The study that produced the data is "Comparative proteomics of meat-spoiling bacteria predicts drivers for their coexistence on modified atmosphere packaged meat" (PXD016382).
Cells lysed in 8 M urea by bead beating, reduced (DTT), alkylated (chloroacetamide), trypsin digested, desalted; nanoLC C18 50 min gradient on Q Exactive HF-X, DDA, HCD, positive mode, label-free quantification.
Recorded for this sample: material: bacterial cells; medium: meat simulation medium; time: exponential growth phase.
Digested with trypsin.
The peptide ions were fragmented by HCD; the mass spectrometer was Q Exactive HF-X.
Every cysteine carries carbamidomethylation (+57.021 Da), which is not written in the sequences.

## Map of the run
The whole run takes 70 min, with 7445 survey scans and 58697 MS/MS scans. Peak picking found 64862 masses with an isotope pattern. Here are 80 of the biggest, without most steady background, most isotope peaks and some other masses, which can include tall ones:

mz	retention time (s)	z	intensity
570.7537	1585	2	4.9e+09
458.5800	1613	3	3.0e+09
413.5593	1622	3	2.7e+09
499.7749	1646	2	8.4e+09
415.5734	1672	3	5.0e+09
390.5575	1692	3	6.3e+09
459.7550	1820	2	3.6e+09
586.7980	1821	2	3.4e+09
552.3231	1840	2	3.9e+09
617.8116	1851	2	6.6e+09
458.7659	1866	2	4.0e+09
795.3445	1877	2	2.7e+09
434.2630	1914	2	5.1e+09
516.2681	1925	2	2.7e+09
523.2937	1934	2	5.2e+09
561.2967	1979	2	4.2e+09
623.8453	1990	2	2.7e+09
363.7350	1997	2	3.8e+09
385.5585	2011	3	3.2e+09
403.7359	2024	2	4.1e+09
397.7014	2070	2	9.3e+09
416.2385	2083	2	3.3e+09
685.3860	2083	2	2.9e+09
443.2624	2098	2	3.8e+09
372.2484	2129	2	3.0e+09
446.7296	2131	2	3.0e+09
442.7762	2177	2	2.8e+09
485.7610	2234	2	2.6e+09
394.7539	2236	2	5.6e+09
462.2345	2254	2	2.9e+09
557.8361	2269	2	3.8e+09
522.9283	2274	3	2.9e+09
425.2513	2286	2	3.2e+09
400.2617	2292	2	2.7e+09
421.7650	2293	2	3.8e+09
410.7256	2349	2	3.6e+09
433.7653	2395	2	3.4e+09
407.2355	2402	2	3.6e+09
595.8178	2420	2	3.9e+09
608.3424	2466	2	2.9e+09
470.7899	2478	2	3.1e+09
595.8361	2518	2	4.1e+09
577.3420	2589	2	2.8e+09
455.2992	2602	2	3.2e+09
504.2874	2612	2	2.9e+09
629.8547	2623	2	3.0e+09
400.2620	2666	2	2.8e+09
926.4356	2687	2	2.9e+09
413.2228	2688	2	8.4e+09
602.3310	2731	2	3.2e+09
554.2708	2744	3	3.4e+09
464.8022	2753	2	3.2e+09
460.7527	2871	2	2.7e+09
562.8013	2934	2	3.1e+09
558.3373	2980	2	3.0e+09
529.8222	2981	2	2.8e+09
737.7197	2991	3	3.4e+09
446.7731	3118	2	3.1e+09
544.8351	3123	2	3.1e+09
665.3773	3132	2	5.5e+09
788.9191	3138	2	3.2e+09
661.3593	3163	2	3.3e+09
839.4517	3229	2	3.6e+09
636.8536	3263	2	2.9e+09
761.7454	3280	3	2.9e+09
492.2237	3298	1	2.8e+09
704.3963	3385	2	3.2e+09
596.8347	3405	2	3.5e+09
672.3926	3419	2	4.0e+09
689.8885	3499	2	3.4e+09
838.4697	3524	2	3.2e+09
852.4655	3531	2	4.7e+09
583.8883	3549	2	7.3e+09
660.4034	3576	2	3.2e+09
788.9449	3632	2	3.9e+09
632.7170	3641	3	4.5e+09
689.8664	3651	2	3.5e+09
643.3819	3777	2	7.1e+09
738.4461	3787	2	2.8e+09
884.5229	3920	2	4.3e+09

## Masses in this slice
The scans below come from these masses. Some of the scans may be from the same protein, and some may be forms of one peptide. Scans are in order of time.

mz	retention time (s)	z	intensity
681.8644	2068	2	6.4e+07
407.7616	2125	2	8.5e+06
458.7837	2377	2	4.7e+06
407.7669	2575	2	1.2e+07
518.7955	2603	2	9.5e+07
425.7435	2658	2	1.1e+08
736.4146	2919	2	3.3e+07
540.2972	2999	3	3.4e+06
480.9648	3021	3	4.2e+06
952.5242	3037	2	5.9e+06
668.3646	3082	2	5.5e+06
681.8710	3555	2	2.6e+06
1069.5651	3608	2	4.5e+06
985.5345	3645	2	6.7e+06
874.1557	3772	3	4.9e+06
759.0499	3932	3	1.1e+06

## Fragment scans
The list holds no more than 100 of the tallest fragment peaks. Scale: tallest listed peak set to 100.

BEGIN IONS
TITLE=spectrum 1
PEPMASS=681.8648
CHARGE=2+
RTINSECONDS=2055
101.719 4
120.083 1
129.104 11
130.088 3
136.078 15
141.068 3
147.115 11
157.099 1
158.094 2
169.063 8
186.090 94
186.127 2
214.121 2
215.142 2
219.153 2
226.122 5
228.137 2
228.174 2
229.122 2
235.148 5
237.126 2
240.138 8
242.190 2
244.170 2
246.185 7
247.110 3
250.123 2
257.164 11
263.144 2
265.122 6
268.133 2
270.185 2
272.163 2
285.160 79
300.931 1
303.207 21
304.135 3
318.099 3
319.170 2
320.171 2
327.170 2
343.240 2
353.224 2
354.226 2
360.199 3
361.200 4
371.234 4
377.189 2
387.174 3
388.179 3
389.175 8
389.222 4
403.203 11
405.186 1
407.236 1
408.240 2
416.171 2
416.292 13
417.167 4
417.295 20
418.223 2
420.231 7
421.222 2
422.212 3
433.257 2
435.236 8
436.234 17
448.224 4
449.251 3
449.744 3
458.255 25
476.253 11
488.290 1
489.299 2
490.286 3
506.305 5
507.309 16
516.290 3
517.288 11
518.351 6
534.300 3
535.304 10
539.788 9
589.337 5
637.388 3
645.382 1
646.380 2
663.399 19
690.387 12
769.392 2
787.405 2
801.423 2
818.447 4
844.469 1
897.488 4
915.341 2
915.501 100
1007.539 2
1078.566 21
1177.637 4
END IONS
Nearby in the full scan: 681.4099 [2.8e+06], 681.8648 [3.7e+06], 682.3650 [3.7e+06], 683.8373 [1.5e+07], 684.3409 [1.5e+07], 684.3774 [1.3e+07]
Annotated peaks:
mz,ion
129.104,y1-H2O
130.088,y1-NH3
136.078,Imm-Y
147.115,y1
158.094,a2
169.063,b2-NH3
186.090,b2
186.127,int. NV-CO
214.121,int. NV
215.142,int. TL
226.122,int. PQ
235.148,int. VY-CO
257.164,a3
263.144,int. VY
268.133,b3-NH3
285.160,b3
327.170,int. PQT
360.199,int. VYP
377.189,int. NVY
389.222,y4
420.231,a4
448.224,b4
449.251,y9-H2O 2+
449.744,y9-NH3 2+
458.255,y9 2+
476.253,y5
539.788,y10 2+
589.337,y6
690.387,y7
801.423,y8-NH3
818.447,y8
897.488,y9-H2O
915.501,y9
1078.566,y10
1177.637,y11
Candidates, best first:
#1 ANVYPQTLSGGQK [0.99]
From: Amino acid ABC transporter ATP-binding protein (artR, A0A1D2K1V2)

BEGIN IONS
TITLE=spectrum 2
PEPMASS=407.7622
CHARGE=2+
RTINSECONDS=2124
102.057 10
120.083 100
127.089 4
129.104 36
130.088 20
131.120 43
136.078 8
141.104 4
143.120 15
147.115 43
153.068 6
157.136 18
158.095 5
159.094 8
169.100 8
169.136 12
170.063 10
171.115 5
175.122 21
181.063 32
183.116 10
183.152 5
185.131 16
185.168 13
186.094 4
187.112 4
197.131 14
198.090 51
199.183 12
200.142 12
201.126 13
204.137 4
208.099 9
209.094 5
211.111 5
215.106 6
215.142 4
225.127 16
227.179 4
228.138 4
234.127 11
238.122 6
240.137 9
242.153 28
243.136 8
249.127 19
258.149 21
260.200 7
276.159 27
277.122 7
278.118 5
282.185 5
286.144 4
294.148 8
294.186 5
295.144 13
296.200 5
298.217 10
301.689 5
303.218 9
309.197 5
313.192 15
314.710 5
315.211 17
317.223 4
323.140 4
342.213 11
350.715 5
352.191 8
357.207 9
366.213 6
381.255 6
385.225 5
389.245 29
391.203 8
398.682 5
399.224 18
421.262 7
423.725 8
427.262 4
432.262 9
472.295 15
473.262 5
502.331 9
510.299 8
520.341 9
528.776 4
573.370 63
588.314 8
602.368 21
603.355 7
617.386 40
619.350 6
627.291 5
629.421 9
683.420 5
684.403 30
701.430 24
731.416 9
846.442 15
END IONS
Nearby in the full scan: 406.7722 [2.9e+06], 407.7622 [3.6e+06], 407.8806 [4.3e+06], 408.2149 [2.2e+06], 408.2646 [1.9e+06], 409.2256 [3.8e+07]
Annotated peaks:
mz,ion
102.057,Imm-E
129.104,y1-H2O
130.088,y1-NH3
147.115,y1
225.127,b2-NH3
242.153,b2
258.149,y2-H2O
276.159,y2
298.217,int. AII
313.192,b3
342.213,y6-H2O 2+
389.245,y3
427.262,int. AIIE
502.331,y4
573.370,y5
683.420,y6-H2O
684.403,y6-NH3
701.430,y6
Candidates, best first:
#1 LQAIIEK [0.99]
From: Helicase-exonuclease AddAB subunit AddB (addB, A0A1D2LUC4)

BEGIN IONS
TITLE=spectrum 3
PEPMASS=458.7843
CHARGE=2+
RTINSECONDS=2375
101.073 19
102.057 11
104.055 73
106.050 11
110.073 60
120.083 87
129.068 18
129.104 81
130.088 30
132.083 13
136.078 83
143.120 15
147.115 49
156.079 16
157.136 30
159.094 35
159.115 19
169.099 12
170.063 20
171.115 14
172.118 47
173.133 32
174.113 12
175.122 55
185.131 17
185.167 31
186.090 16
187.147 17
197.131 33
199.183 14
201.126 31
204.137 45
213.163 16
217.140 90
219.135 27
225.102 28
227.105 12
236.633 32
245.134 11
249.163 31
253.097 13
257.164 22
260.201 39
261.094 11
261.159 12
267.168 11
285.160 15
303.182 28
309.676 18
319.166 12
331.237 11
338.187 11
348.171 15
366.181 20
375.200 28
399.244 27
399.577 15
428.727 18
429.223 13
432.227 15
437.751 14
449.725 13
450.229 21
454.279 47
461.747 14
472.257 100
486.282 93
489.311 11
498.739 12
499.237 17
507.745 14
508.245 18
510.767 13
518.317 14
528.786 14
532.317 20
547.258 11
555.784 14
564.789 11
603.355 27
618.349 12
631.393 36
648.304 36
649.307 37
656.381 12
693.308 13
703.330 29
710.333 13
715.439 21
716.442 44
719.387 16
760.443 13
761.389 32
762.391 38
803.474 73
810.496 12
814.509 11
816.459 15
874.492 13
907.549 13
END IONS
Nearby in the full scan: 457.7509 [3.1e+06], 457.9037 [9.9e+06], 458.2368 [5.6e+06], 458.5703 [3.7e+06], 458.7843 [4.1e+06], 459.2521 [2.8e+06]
Annotated peaks:
mz,ion
129.104,y1-H2O
130.088,y1-NH3
147.115,y1
173.133,a2
201.126,b2
260.201,y2
331.237,y3
489.311,y5
603.355,y6
716.442,y7
803.474,y8
Candidates, best first:
#1 ISLNSAAIK [0.80]
#2 ISINQTIK [0.05]
From: Imidazole glycerol phosphate synthase subunit HisF (hisF, A0A2X0S115), if the peptide is right
Apparently also in the isolation window: MILNHLTDEQR (3+, m/z 457.24): y1 175.122, b2 245.134, y2 303.182, y3 432.227, y4 547.258, y5 648.304, y6 761.389

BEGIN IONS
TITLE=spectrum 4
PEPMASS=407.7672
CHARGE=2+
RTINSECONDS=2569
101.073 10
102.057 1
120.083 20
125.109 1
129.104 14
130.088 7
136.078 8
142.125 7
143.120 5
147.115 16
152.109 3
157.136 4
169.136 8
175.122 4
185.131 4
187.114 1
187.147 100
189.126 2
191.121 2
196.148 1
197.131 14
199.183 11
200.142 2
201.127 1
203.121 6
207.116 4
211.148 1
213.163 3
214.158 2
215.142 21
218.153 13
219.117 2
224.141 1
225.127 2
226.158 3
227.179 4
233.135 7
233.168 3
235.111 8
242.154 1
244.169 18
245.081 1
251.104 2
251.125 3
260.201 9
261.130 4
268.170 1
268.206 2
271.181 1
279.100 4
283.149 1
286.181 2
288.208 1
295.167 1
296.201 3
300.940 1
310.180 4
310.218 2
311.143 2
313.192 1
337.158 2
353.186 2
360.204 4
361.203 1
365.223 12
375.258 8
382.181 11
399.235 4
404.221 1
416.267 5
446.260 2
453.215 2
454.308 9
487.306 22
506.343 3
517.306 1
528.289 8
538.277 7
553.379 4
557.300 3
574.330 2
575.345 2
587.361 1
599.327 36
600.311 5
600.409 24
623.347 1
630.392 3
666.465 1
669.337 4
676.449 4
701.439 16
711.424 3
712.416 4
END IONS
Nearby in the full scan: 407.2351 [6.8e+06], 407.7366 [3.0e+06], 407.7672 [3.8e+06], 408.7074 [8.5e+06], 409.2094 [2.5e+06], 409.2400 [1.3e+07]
Annotated peaks:
mz,ion
101.073,Imm-Q
175.122,y1
187.147,a2
197.131,b2-H2O
215.142,b2
271.181,y2-NH3
288.208,y2
310.218,b3-H2O
313.192,int. IAQ
416.267,y3
487.306,y4
701.439,y6
Candidates, best first:
#1 LTIAQLR [0.85]
#2 other [0.15]
From: Helicase-exonuclease AddAB subunit AddB (addB, A0A1D2LUC4)
Apparently also in the isolation window: TLAYFAK (2+, m/z 407.24): y1 147.115, y2 218.153, b3 286.181, y3 365.223, y4 528.289, y5 599.327, y6 712.416

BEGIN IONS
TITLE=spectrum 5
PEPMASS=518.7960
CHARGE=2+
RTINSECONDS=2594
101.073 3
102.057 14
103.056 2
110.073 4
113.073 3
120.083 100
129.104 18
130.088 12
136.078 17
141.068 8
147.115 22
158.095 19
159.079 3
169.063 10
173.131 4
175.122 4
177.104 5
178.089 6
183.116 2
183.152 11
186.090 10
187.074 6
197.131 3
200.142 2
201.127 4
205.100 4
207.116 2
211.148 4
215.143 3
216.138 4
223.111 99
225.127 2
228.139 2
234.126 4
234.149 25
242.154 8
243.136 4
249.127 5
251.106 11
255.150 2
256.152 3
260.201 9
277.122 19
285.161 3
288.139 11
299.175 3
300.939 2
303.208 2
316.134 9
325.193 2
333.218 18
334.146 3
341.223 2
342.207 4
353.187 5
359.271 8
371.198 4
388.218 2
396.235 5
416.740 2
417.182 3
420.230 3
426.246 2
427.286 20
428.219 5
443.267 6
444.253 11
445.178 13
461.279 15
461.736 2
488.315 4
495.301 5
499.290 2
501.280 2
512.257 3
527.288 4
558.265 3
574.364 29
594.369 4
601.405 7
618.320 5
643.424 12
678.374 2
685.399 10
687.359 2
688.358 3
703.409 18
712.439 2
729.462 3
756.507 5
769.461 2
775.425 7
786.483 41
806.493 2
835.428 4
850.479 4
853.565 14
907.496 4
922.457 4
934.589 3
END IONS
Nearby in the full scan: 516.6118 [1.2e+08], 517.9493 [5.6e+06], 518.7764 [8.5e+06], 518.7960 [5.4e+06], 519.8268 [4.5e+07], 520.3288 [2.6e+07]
Annotated peaks:
mz,ion
101.073,Imm-Q
102.057,Imm-E
129.104,y1-H2O
130.088,y1-NH3
136.078,Imm-Y
147.115,y1
223.111,a2
251.106,b2
260.201,y2
299.175,int. GQL
342.207,int. LEV
353.187,int. QLE-H2O
359.271,y3
371.198,int. QLE
428.219,int. GQLE
488.315,y4
601.405,y5
712.439,y6-NH3
729.462,y6
769.461,y7-NH3
786.483,y7
Candidates, best first:
#1 SYGQLEVLK [0.99]
From: Amino acid ABC transporter ATP-binding protein (artR, A0A1D2K1V2)
Apparently also in the isolation window: EGFELQVSK (2+, m/z 518.78): b2 187.074, y2 234.149, y3 333.218, b3 334.146, y4 461.279, y5 574.364, y6 703.409, y7 850.479, y8 907.496

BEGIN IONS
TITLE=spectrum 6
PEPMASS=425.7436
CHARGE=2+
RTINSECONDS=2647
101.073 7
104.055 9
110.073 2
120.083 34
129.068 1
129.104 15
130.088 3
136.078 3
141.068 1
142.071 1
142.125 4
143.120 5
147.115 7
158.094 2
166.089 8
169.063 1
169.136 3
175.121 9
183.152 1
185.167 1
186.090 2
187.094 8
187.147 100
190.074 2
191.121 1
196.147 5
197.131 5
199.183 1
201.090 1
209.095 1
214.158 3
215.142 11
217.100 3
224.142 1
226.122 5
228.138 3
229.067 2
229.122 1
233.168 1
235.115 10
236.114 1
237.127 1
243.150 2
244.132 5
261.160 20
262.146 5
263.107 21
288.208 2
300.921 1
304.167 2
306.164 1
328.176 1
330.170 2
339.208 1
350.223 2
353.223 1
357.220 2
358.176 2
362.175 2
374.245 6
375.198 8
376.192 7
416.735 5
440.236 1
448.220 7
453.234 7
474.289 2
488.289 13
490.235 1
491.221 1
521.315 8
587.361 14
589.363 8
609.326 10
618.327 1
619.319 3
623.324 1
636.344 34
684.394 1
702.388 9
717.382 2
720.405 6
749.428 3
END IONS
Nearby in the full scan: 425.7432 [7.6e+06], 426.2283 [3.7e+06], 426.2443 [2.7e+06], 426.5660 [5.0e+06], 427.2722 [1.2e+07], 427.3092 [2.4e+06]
Annotated peaks:
mz,ion
120.083,Imm-F
129.104,y1-H2O
130.088,y1-NH3
147.115,y1
187.147,a2
197.131,b2-H2O
215.142,b2
228.138,int. LN
229.122,int. ID
243.150,y2-H2O
244.132,y2-NH3
261.160,y2
263.107,int. DF
330.170,b3
357.220,y3-NH3
374.245,y3
376.192,int. IDF
416.735,p-H2O 2+
490.235,int. DFLN
521.315,y4
618.327,y5-H2O
619.319,y5-NH3
636.344,y5
749.428,y6
Candidates, best first:
#1 TIDFLNK [0.99]
From: Amino acid ABC transporter ATP-binding protein (artR, A0A1D2K1V2)

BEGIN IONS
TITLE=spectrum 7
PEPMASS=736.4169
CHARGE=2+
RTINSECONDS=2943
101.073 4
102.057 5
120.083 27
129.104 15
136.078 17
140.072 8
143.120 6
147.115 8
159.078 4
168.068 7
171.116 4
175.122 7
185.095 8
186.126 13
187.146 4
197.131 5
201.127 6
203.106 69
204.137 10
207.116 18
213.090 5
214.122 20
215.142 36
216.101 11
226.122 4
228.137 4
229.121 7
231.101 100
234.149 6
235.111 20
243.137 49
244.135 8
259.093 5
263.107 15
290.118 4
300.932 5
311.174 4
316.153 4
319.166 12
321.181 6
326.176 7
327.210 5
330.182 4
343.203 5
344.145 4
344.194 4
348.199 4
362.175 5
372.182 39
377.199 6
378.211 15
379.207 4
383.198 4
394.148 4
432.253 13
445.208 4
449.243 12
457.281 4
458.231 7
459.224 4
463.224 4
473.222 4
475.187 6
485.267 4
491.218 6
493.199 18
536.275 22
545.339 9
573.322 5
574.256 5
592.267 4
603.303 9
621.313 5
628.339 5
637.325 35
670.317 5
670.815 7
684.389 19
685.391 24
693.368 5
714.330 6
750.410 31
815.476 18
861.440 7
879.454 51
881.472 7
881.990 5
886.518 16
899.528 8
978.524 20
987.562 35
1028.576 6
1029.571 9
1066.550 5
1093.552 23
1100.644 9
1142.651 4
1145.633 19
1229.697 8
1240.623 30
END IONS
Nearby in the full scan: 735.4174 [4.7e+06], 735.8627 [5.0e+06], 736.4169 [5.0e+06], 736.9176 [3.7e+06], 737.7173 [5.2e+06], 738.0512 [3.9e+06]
Annotated peaks:
mz,ion
102.057,Imm-E
129.104,y1-H2O
147.115,y1
186.126,y2-H2O
204.137,y2
215.142,a2
243.137,b2
319.166,y3
327.210,int. NVI
343.203,int. ITAG
372.182,b3
432.253,y4
485.267,b4
545.339,y5
815.476,y8
886.518,y9
987.562,y10
1100.644,y11
1229.697,y12
Candidates, best first:
#1 LEEITAGNVIIDGK [0.99]
From: Amino acid ABC transporter ATP-binding protein (artR, A0A1D2K1V2)
Apparently also in the isolation window: TEFDVELTSAGSSK (2+, m/z 735.86): b2 231.101, y2 234.149, y3 321.181, y5 449.243, b4 493.199, y6 536.275, b5 592.267, y7 637.325, y8 750.410, y9 879.454, y10 978.524, y11 1093.552, y12 1240.623

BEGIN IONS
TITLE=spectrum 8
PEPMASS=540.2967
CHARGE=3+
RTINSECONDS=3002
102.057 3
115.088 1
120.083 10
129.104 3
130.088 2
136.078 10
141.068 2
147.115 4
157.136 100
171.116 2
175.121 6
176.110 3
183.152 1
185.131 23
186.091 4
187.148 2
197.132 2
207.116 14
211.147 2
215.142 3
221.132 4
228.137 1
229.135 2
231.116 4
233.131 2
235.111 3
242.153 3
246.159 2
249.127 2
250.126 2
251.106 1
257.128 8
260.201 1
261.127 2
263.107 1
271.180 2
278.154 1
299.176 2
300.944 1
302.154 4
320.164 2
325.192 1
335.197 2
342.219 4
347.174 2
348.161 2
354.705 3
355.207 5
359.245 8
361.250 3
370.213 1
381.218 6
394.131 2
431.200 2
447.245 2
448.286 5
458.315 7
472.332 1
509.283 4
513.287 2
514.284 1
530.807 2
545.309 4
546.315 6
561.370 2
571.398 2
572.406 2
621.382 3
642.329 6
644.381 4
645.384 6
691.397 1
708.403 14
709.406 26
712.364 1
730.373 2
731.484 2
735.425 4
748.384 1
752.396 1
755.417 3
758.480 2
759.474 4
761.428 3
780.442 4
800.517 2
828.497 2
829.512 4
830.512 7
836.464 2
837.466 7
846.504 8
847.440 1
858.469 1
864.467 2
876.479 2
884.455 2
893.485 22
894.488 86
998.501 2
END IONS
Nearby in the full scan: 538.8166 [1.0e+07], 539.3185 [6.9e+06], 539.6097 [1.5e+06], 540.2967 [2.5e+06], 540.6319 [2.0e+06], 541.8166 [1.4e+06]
Annotated peaks:
mz,ion
102.057,Imm-E
136.078,Imm-Y
175.121,y1
229.135,y2-NH3
246.159,y2
342.219,y3-NH3
359.245,y3
458.315,y4
513.287,b4
621.382,y5
642.329,b5
735.425,y6
755.417,b6
847.440,y7-NH3
864.467,y7
884.455,b7
998.501,b8
Candidates, best first:
#1 QRIDELENYVLAR [0.90]
From: Helicase-exonuclease AddAB subunit AddB (addB, A0A1D2LUC4)
Apparently also in the isolation window: SFDGLIITSK (2+, m/z 540.81): y1 147.115, b2 235.111, y3 335.197, y4 448.286, y5 561.370, y8 846.504

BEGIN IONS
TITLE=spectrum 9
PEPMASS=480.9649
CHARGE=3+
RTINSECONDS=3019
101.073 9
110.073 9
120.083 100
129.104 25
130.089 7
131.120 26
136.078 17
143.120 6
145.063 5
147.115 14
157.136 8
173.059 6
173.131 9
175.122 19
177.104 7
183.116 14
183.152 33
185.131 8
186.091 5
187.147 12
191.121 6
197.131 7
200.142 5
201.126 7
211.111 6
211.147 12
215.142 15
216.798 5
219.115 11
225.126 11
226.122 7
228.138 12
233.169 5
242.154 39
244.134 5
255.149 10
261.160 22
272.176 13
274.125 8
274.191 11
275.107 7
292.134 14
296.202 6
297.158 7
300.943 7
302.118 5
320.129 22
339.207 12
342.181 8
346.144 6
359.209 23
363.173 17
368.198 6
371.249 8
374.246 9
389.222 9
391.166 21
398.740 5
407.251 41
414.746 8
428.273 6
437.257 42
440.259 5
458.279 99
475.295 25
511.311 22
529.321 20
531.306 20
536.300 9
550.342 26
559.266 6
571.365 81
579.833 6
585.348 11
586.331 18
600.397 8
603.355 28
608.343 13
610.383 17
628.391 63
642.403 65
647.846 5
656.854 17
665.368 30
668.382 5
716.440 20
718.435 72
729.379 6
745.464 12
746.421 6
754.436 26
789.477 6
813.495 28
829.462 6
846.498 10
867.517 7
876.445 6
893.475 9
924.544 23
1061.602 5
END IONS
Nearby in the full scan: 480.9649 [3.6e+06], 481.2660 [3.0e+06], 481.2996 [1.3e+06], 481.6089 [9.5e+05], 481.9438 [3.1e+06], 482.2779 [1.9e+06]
Annotated peaks:
mz,ion
101.073,Imm-Q
129.104,y1-H2O
130.089,y1-NH3
147.115,y1
244.134,y2-NH3
261.160,y2
374.246,y3
398.740,y7-NH3 2+
407.251,y7 2+
428.273,b3
475.295,y4
511.311,b4-H2O
529.321,b4
585.348,y5-H2O
586.331,y5-NH3
600.397,a5
603.355,y5
610.383,b5-H2O
628.391,b5
716.440,y6
813.495,y7
Candidates, best first:
#1 KWLTVPLQTLNK [0.99]
From: Helicase-exonuclease AddAB subunit AddB (addB, A0A1D2LUC4)
Apparently also in the isolation window: LNGPHGIGFLYVR (3+, m/z 481.61): y1 175.122, b2 228.138, y2 274.191, y3 437.257, y4 550.342, y6 754.436, y7 867.517, b9 893.475, y8 924.544, y9 1061.602

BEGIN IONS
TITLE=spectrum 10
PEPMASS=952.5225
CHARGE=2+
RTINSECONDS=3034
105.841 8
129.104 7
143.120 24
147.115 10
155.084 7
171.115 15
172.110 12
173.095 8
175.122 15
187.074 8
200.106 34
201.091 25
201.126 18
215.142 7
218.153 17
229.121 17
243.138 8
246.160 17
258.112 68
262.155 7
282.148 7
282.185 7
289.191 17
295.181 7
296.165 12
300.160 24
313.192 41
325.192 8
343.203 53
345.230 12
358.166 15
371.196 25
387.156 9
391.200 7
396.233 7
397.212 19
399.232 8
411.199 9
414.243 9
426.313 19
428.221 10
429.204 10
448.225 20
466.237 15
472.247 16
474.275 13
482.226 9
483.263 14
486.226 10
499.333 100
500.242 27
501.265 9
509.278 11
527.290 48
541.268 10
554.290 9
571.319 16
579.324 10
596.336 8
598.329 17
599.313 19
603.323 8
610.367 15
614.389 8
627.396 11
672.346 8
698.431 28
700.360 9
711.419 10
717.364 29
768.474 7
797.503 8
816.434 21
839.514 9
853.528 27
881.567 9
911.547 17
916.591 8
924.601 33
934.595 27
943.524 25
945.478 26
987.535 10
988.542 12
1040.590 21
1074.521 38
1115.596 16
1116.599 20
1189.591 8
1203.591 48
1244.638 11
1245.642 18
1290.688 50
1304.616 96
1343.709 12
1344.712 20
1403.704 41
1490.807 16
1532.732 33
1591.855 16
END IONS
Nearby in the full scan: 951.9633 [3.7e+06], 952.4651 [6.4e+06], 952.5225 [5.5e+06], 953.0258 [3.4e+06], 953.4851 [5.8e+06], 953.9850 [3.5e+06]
Annotated peaks:
mz,ion
129.104,y1-H2O
147.115,y1
172.110,a2
200.106,b2
201.126,y2-NH3
218.153,y2
282.185,int. PLA
289.191,y3
295.181,b3-H2O
296.165,b3-NH3
313.192,b3
396.233,b4-H2O
397.212,b4-NH3
414.243,b4
483.263,b5-H2O
499.333,y5
610.367,y6-NH3
627.396,y6
698.431,y7
797.503,y8
911.547,y9
943.524,p-H2O 2+
1040.590,y10
1189.591,b11-NH3
1290.688,y12
1490.807,y14
1591.855,y15
Candidates, best first:
#1 QALTSLSYENVAQPLAAK [0.99]
From: Helicase-exonuclease AddAB subunit AddB (addB, A0A1D2LUC4)
Apparently also in the isolation window: AEGIEVTEEEVNEEVAR (2+, m/z 951.96): y1 175.122, b2 201.091, y2 246.160, b3 258.112, y3 345.230, b4 371.196, y4 474.275, b5 500.242, b6 599.313, y5 603.323, b7 700.360, y6 717.364, y7 816.434, y8 945.478, y9 1074.521, y11 1304.616, y13 1532.732

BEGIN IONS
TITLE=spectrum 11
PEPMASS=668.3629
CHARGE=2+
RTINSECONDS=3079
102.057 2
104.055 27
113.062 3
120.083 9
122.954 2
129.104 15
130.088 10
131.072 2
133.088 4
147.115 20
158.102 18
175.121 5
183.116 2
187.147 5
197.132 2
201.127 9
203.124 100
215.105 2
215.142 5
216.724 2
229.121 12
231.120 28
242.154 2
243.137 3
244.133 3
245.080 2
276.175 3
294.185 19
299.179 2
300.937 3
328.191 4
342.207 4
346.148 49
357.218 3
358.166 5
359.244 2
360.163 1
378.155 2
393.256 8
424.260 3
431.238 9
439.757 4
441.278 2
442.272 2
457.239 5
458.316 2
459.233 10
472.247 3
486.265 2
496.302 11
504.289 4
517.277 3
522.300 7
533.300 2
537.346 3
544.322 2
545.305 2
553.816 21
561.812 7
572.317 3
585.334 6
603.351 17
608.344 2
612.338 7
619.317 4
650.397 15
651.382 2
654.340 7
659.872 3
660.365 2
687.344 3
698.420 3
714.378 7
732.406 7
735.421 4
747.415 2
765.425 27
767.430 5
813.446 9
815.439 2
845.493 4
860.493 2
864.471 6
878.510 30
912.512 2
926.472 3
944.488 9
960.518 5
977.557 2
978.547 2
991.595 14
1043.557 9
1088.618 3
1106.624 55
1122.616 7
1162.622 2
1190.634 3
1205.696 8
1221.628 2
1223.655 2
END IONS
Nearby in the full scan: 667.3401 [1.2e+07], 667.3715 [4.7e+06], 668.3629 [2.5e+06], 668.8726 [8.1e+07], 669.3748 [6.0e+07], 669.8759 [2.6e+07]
Annotated peaks:
mz,ion
102.057,Imm-E
175.121,y1
201.127,a2
229.121,b2
358.166,b3
359.244,y3
458.316,y4
735.421,y6
864.471,y7
977.557,y8
1221.628,y10
Candidates, best first:
#1 IDELENYVLAR picked at isotope +1 [0.90]
From: Helicase-exonuclease AddAB subunit AddB (addB, A0A1D2LUC4)

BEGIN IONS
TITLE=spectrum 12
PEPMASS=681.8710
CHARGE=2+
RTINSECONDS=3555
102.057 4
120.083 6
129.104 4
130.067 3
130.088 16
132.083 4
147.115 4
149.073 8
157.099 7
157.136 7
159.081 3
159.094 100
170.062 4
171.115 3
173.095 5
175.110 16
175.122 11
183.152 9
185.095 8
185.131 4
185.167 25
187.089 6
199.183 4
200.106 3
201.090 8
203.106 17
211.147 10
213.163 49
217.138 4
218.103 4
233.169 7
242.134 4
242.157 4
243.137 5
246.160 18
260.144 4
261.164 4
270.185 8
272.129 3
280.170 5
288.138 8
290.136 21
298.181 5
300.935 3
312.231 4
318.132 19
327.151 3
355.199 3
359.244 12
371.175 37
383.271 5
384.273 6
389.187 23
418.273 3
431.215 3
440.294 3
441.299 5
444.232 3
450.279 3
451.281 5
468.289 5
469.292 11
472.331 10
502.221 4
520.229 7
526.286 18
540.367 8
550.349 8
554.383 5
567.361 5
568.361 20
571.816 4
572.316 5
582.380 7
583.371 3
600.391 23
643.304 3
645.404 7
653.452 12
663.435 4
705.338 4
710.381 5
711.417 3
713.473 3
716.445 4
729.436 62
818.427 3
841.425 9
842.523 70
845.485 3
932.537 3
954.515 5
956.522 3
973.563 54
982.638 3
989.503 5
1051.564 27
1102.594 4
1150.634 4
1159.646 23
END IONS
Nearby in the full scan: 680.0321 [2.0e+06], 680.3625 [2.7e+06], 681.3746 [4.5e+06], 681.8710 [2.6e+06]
Annotated peaks:
mz,ion
102.057,Imm-E
157.136,int. IA-CO
159.094,Imm-W
175.110,a2
175.122,y1
185.095,b2-H2O
185.131,int. IA
203.106,b2
243.137,int. IE
246.160,y2
260.144,int. TW-CO
288.138,int. TW
290.136,int. WM-CO
318.132,int. WM
359.244,y3
371.175,b3-H2O
389.187,b3
431.215,int. WMI
472.331,y4
502.221,b4-H2O
520.229,b4
571.816,y9-NH3 2+
572.316,y9-NH3 2+ iso1
600.391,y5
729.436,y6
842.523,y7
973.563,y8
1159.646,y9
Candidates, best first:
#1 TTWMIEQIIAR picked at isotope +1 [0.90]
From: Helicase-exonuclease AddAB subunit AddB (addB, A0A1D2LUC4)

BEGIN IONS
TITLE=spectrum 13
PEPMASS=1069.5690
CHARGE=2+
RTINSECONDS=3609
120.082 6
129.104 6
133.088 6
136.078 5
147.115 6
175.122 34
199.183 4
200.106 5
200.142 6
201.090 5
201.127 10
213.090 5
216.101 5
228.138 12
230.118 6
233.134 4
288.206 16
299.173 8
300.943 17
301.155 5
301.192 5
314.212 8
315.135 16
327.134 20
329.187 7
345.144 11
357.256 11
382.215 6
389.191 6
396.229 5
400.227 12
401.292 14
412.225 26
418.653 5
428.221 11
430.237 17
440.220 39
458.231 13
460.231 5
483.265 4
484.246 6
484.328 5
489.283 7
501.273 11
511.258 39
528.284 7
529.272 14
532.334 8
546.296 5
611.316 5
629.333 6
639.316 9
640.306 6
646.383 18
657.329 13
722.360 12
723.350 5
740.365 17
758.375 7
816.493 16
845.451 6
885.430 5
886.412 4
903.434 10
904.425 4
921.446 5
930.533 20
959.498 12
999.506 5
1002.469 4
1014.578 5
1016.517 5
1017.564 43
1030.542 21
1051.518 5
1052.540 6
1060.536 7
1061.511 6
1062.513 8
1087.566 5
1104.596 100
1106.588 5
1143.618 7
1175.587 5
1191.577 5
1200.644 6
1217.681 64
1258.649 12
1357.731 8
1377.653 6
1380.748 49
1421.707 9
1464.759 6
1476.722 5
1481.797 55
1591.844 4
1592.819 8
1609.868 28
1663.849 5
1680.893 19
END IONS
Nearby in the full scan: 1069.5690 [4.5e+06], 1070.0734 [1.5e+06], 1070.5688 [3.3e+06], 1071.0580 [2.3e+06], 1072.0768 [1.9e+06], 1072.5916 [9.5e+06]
Annotated peaks:
mz,ion
136.078,Imm-Y
175.122,y1
200.106,int. AQ
200.142,int. LN-CO
201.127,int. LS
213.090,b2-H2O
216.101,int. TGG
228.138,int. LN
230.118,int. QT
288.206,y2
299.173,int. GGLA
301.155,int. AQT
327.134,b4-H2O
329.187,int. TGGL
345.144,b4
401.292,y3
430.237,a5
440.220,b5-H2O
458.231,b5
501.273,a6
511.258,b6-H2O
529.272,b6
532.334,y4
629.333,a7
639.316,b7-H2O
640.306,b7-NH3
646.383,y5
657.329,b7
740.365,b8-H2O
758.375,b8
816.493,y7
903.434,b9-H2O
904.425,b9-NH3
921.446,b9
930.533,y8
1016.517,b10-H2O
1017.564,y9
1087.566,y10-NH3
1104.596,y10
1191.577,b12-NH3
1200.644,y11-NH3
1217.681,y11
1380.748,y12
1464.759,y13-NH3
1481.797,y13
1591.844,y14-H2O
1592.819,y14-NH3
1609.868,y14
1680.893,y15
Candidates, best first:
#1 ETGGLAQTYLSSNGLNMLIR [0.99]
From: Helicase-exonuclease AddAB subunit AddB (addB, A0A1D2LUC4)

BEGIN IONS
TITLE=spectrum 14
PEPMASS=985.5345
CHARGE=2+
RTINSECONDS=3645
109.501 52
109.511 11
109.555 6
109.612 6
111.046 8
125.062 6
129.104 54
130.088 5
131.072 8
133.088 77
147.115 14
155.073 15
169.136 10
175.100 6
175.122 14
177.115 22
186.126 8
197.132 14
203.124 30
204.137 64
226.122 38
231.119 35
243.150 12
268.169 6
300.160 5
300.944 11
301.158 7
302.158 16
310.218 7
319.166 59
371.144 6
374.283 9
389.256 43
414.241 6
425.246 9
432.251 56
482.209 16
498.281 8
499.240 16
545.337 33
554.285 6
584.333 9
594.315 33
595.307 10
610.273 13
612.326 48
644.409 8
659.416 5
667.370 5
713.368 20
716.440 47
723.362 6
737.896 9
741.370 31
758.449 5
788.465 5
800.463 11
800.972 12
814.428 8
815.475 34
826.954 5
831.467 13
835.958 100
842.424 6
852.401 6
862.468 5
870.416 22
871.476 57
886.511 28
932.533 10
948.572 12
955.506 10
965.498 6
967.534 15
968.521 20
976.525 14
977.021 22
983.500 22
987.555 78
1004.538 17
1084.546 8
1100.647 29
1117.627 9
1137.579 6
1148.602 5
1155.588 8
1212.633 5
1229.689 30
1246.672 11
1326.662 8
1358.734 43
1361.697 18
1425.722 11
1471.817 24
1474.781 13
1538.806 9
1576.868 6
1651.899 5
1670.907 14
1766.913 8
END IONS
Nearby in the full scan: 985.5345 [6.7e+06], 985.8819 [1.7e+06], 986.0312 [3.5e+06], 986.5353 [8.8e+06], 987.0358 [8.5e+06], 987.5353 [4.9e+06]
Against scan 7, the neutral mass is about 498.24 Da heavier. Recurring here: that scan's y3, y4, y5, y8, y9, y10, y11 and y12. Shifted by that mass: that scan's b2 to 741.370 (b6 here), b3 to 870.416 (b7 here), b4 to 983.500 (b8 here).
Annotated peaks:
mz,ion
129.104,y1-H2O
130.088,y1-NH3
147.115,y1
186.126,y2-H2O
204.137,y2
226.122,int. N[Ammonia-loss]K
301.158,y3-H2O
319.166,y3
371.144,b3
414.241,y4-H2O
432.251,y4
482.209,b4-NH3
499.240,b4
545.337,y5
584.333,a5
594.315,b5-H2O
612.326,b5
644.409,y6
713.368,b13 2+
723.362,b6-H2O
741.370,b6
758.449,y7
800.463,y15 2+
815.475,y8
842.424,a7
852.401,b7-H2O
870.416,b7
886.511,y9
955.506,a8
965.498,b8-H2O
976.525,p-H2O 2+
977.021,p-NH3 2+
983.500,b8
987.555,y10
1084.546,b9
1100.647,y11
1137.579,b10-H2O
1155.588,b10
1229.689,y12
1326.662,b12
1358.734,y13
1425.722,b13
1471.817,y14
1538.806,b14
1651.899,b15
1766.913,b16
Candidates, best first:
#1 CLN[Ammonia-loss]KLEEITAGNVIIDGK [0.75]
#2 other [0.25]
From: Amino acid ABC transporter ATP-binding protein (artR, A0A1D2K1V2), if the peptide is right

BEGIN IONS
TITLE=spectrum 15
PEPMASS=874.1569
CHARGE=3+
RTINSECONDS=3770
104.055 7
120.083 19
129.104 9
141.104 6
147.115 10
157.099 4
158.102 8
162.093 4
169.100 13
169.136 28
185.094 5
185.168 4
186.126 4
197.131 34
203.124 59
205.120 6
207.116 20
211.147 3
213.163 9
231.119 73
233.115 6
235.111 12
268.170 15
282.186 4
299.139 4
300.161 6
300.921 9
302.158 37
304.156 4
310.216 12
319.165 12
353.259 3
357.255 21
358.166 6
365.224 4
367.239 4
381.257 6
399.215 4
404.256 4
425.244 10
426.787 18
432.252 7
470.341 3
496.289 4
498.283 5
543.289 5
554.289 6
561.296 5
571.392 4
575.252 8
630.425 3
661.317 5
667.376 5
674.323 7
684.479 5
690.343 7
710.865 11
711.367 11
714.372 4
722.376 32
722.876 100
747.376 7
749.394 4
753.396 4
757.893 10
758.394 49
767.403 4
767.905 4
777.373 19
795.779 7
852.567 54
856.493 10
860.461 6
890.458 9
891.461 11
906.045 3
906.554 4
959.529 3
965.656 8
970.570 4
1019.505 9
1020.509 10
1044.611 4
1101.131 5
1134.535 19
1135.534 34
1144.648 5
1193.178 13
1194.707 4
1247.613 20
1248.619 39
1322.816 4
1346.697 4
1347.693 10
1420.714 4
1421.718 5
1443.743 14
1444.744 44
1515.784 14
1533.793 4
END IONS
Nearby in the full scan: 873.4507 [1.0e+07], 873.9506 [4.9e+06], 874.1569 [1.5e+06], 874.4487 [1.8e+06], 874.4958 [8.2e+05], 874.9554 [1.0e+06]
Annotated peaks:
mz,ion
120.083,Imm-F
129.104,y1-H2O
147.115,y1
207.116,a2
235.111,b2
357.255,y3
426.787,y8 2+
470.341,y4
571.392,y5
684.479,y6
795.779,y22 3+
852.567,y8
906.045,y17 2+
906.554,y17 2+ iso1
965.656,y9
970.570,y18 2+
1101.131,y20 2+
1144.648,y21 2+
1193.178,y22 2+
1322.816,y12
Candidates, best first:
#1 FSPSNFEVGFGKEEVIPALTLPLK picked at isotope +1 [0.99]
From: Helicase-exonuclease AddAB subunit AddB (addB, A0A1D2LUC4)

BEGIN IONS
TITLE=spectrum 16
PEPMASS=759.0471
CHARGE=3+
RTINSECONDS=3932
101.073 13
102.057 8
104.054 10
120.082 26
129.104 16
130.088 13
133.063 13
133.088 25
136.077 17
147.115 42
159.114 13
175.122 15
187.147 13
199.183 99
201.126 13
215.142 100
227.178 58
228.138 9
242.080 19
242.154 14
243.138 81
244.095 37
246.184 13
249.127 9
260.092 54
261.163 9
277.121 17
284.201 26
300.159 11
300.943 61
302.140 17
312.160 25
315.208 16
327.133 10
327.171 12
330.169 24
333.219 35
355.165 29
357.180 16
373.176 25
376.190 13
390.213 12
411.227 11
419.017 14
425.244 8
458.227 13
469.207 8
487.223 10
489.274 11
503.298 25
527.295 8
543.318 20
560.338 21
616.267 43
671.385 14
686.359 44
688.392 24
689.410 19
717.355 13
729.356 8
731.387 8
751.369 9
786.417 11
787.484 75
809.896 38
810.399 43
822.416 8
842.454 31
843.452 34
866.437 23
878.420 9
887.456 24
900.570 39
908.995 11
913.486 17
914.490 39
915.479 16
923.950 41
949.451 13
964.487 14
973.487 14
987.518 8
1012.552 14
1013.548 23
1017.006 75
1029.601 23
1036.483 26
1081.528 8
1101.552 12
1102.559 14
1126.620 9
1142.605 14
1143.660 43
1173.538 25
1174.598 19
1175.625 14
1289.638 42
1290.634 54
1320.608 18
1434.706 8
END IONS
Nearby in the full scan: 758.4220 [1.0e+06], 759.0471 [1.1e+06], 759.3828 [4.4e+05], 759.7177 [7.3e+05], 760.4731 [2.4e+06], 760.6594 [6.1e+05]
Annotated peaks:
mz,ion
101.073,Imm-Q
102.057,Imm-E
104.054,Imm-M
120.082,Imm-F
175.122,y1
215.142,a2
243.138,b2
302.140,int. SVD
312.160,b3-H2O
330.169,b3
390.213,y3
411.227,b4-H2O
503.298,y4
717.355,y12 2+
729.356,y6-H2O
809.896,y14 2+
810.399,y14 2+ iso1
866.437,y15 2+
878.420,y7
923.950,y16 2+
949.451,y8
964.487,y17-H2O 2+
973.487,y17 2+
1017.006,y18 2+
1036.483,y9
1081.528,y19 2+
1173.538,y10
1320.608,y11
Candidates, best first:
#1 LESVDIGQIFHSAMEDISQR [0.99]
From: Helicase-exonuclease AddAB subunit AddB (addB, A0A1D2LUC4)

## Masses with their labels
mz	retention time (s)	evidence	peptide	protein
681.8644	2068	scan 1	ANVYPQTLSGGQK	artR
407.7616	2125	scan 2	LQAIIEK	addB
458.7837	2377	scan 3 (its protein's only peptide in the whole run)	ISLNSAAIK (uncertain)	hisF, if the peptide is right (rests on one peptide)
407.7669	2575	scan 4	LTIAQLR	addB
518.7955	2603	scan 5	SYGQLEVLK	artR
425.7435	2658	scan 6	TIDFLNK	artR
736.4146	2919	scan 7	LEEITAGNVIIDGK	artR
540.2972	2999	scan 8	QRIDELENYVLAR	addB
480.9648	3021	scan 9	KWLTVPLQTLNK	addB
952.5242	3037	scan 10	QALTSLSYENVAQPLAAK	addB
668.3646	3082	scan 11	IDELENYVLAR picked at isotope +1	addB
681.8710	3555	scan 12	TTWMIEQIIAR picked at isotope +1	addB
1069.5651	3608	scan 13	ETGGLAQTYLSSNGLNMLIR	addB
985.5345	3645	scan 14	CLN[Ammonia-loss]KLEEITAGNVIIDGK (uncertain)	artR, if the peptide is right
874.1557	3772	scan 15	FSPSNFEVGFGKEEVIPALTLPLK picked at isotope +1	addB
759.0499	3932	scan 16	LESVDIGQIFHSAMEDISQR	addB

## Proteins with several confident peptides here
- Scans 1, 5, 6 and 7: 4 peptides of Amino acid ABC transporter ATP-binding protein (artR, A0A1D2K1V2). These scans cover residues 12-20, 52-65, 132-144 and 234-240 of its 242 residues. Scan 14 may belong here too.
- Scans 2, 4, 8, 9, 10, 11, 12, 13, 15 and 16: 10 peptides of Helicase-exonuclease AddAB subunit AddB (addB, A0A1D2LUC4). These scans cover residues 15-25, 77-96, 416-428, 471-482, 552-558, 756-773, 816-835, 884-890 and 904-927 of its 1160 residues.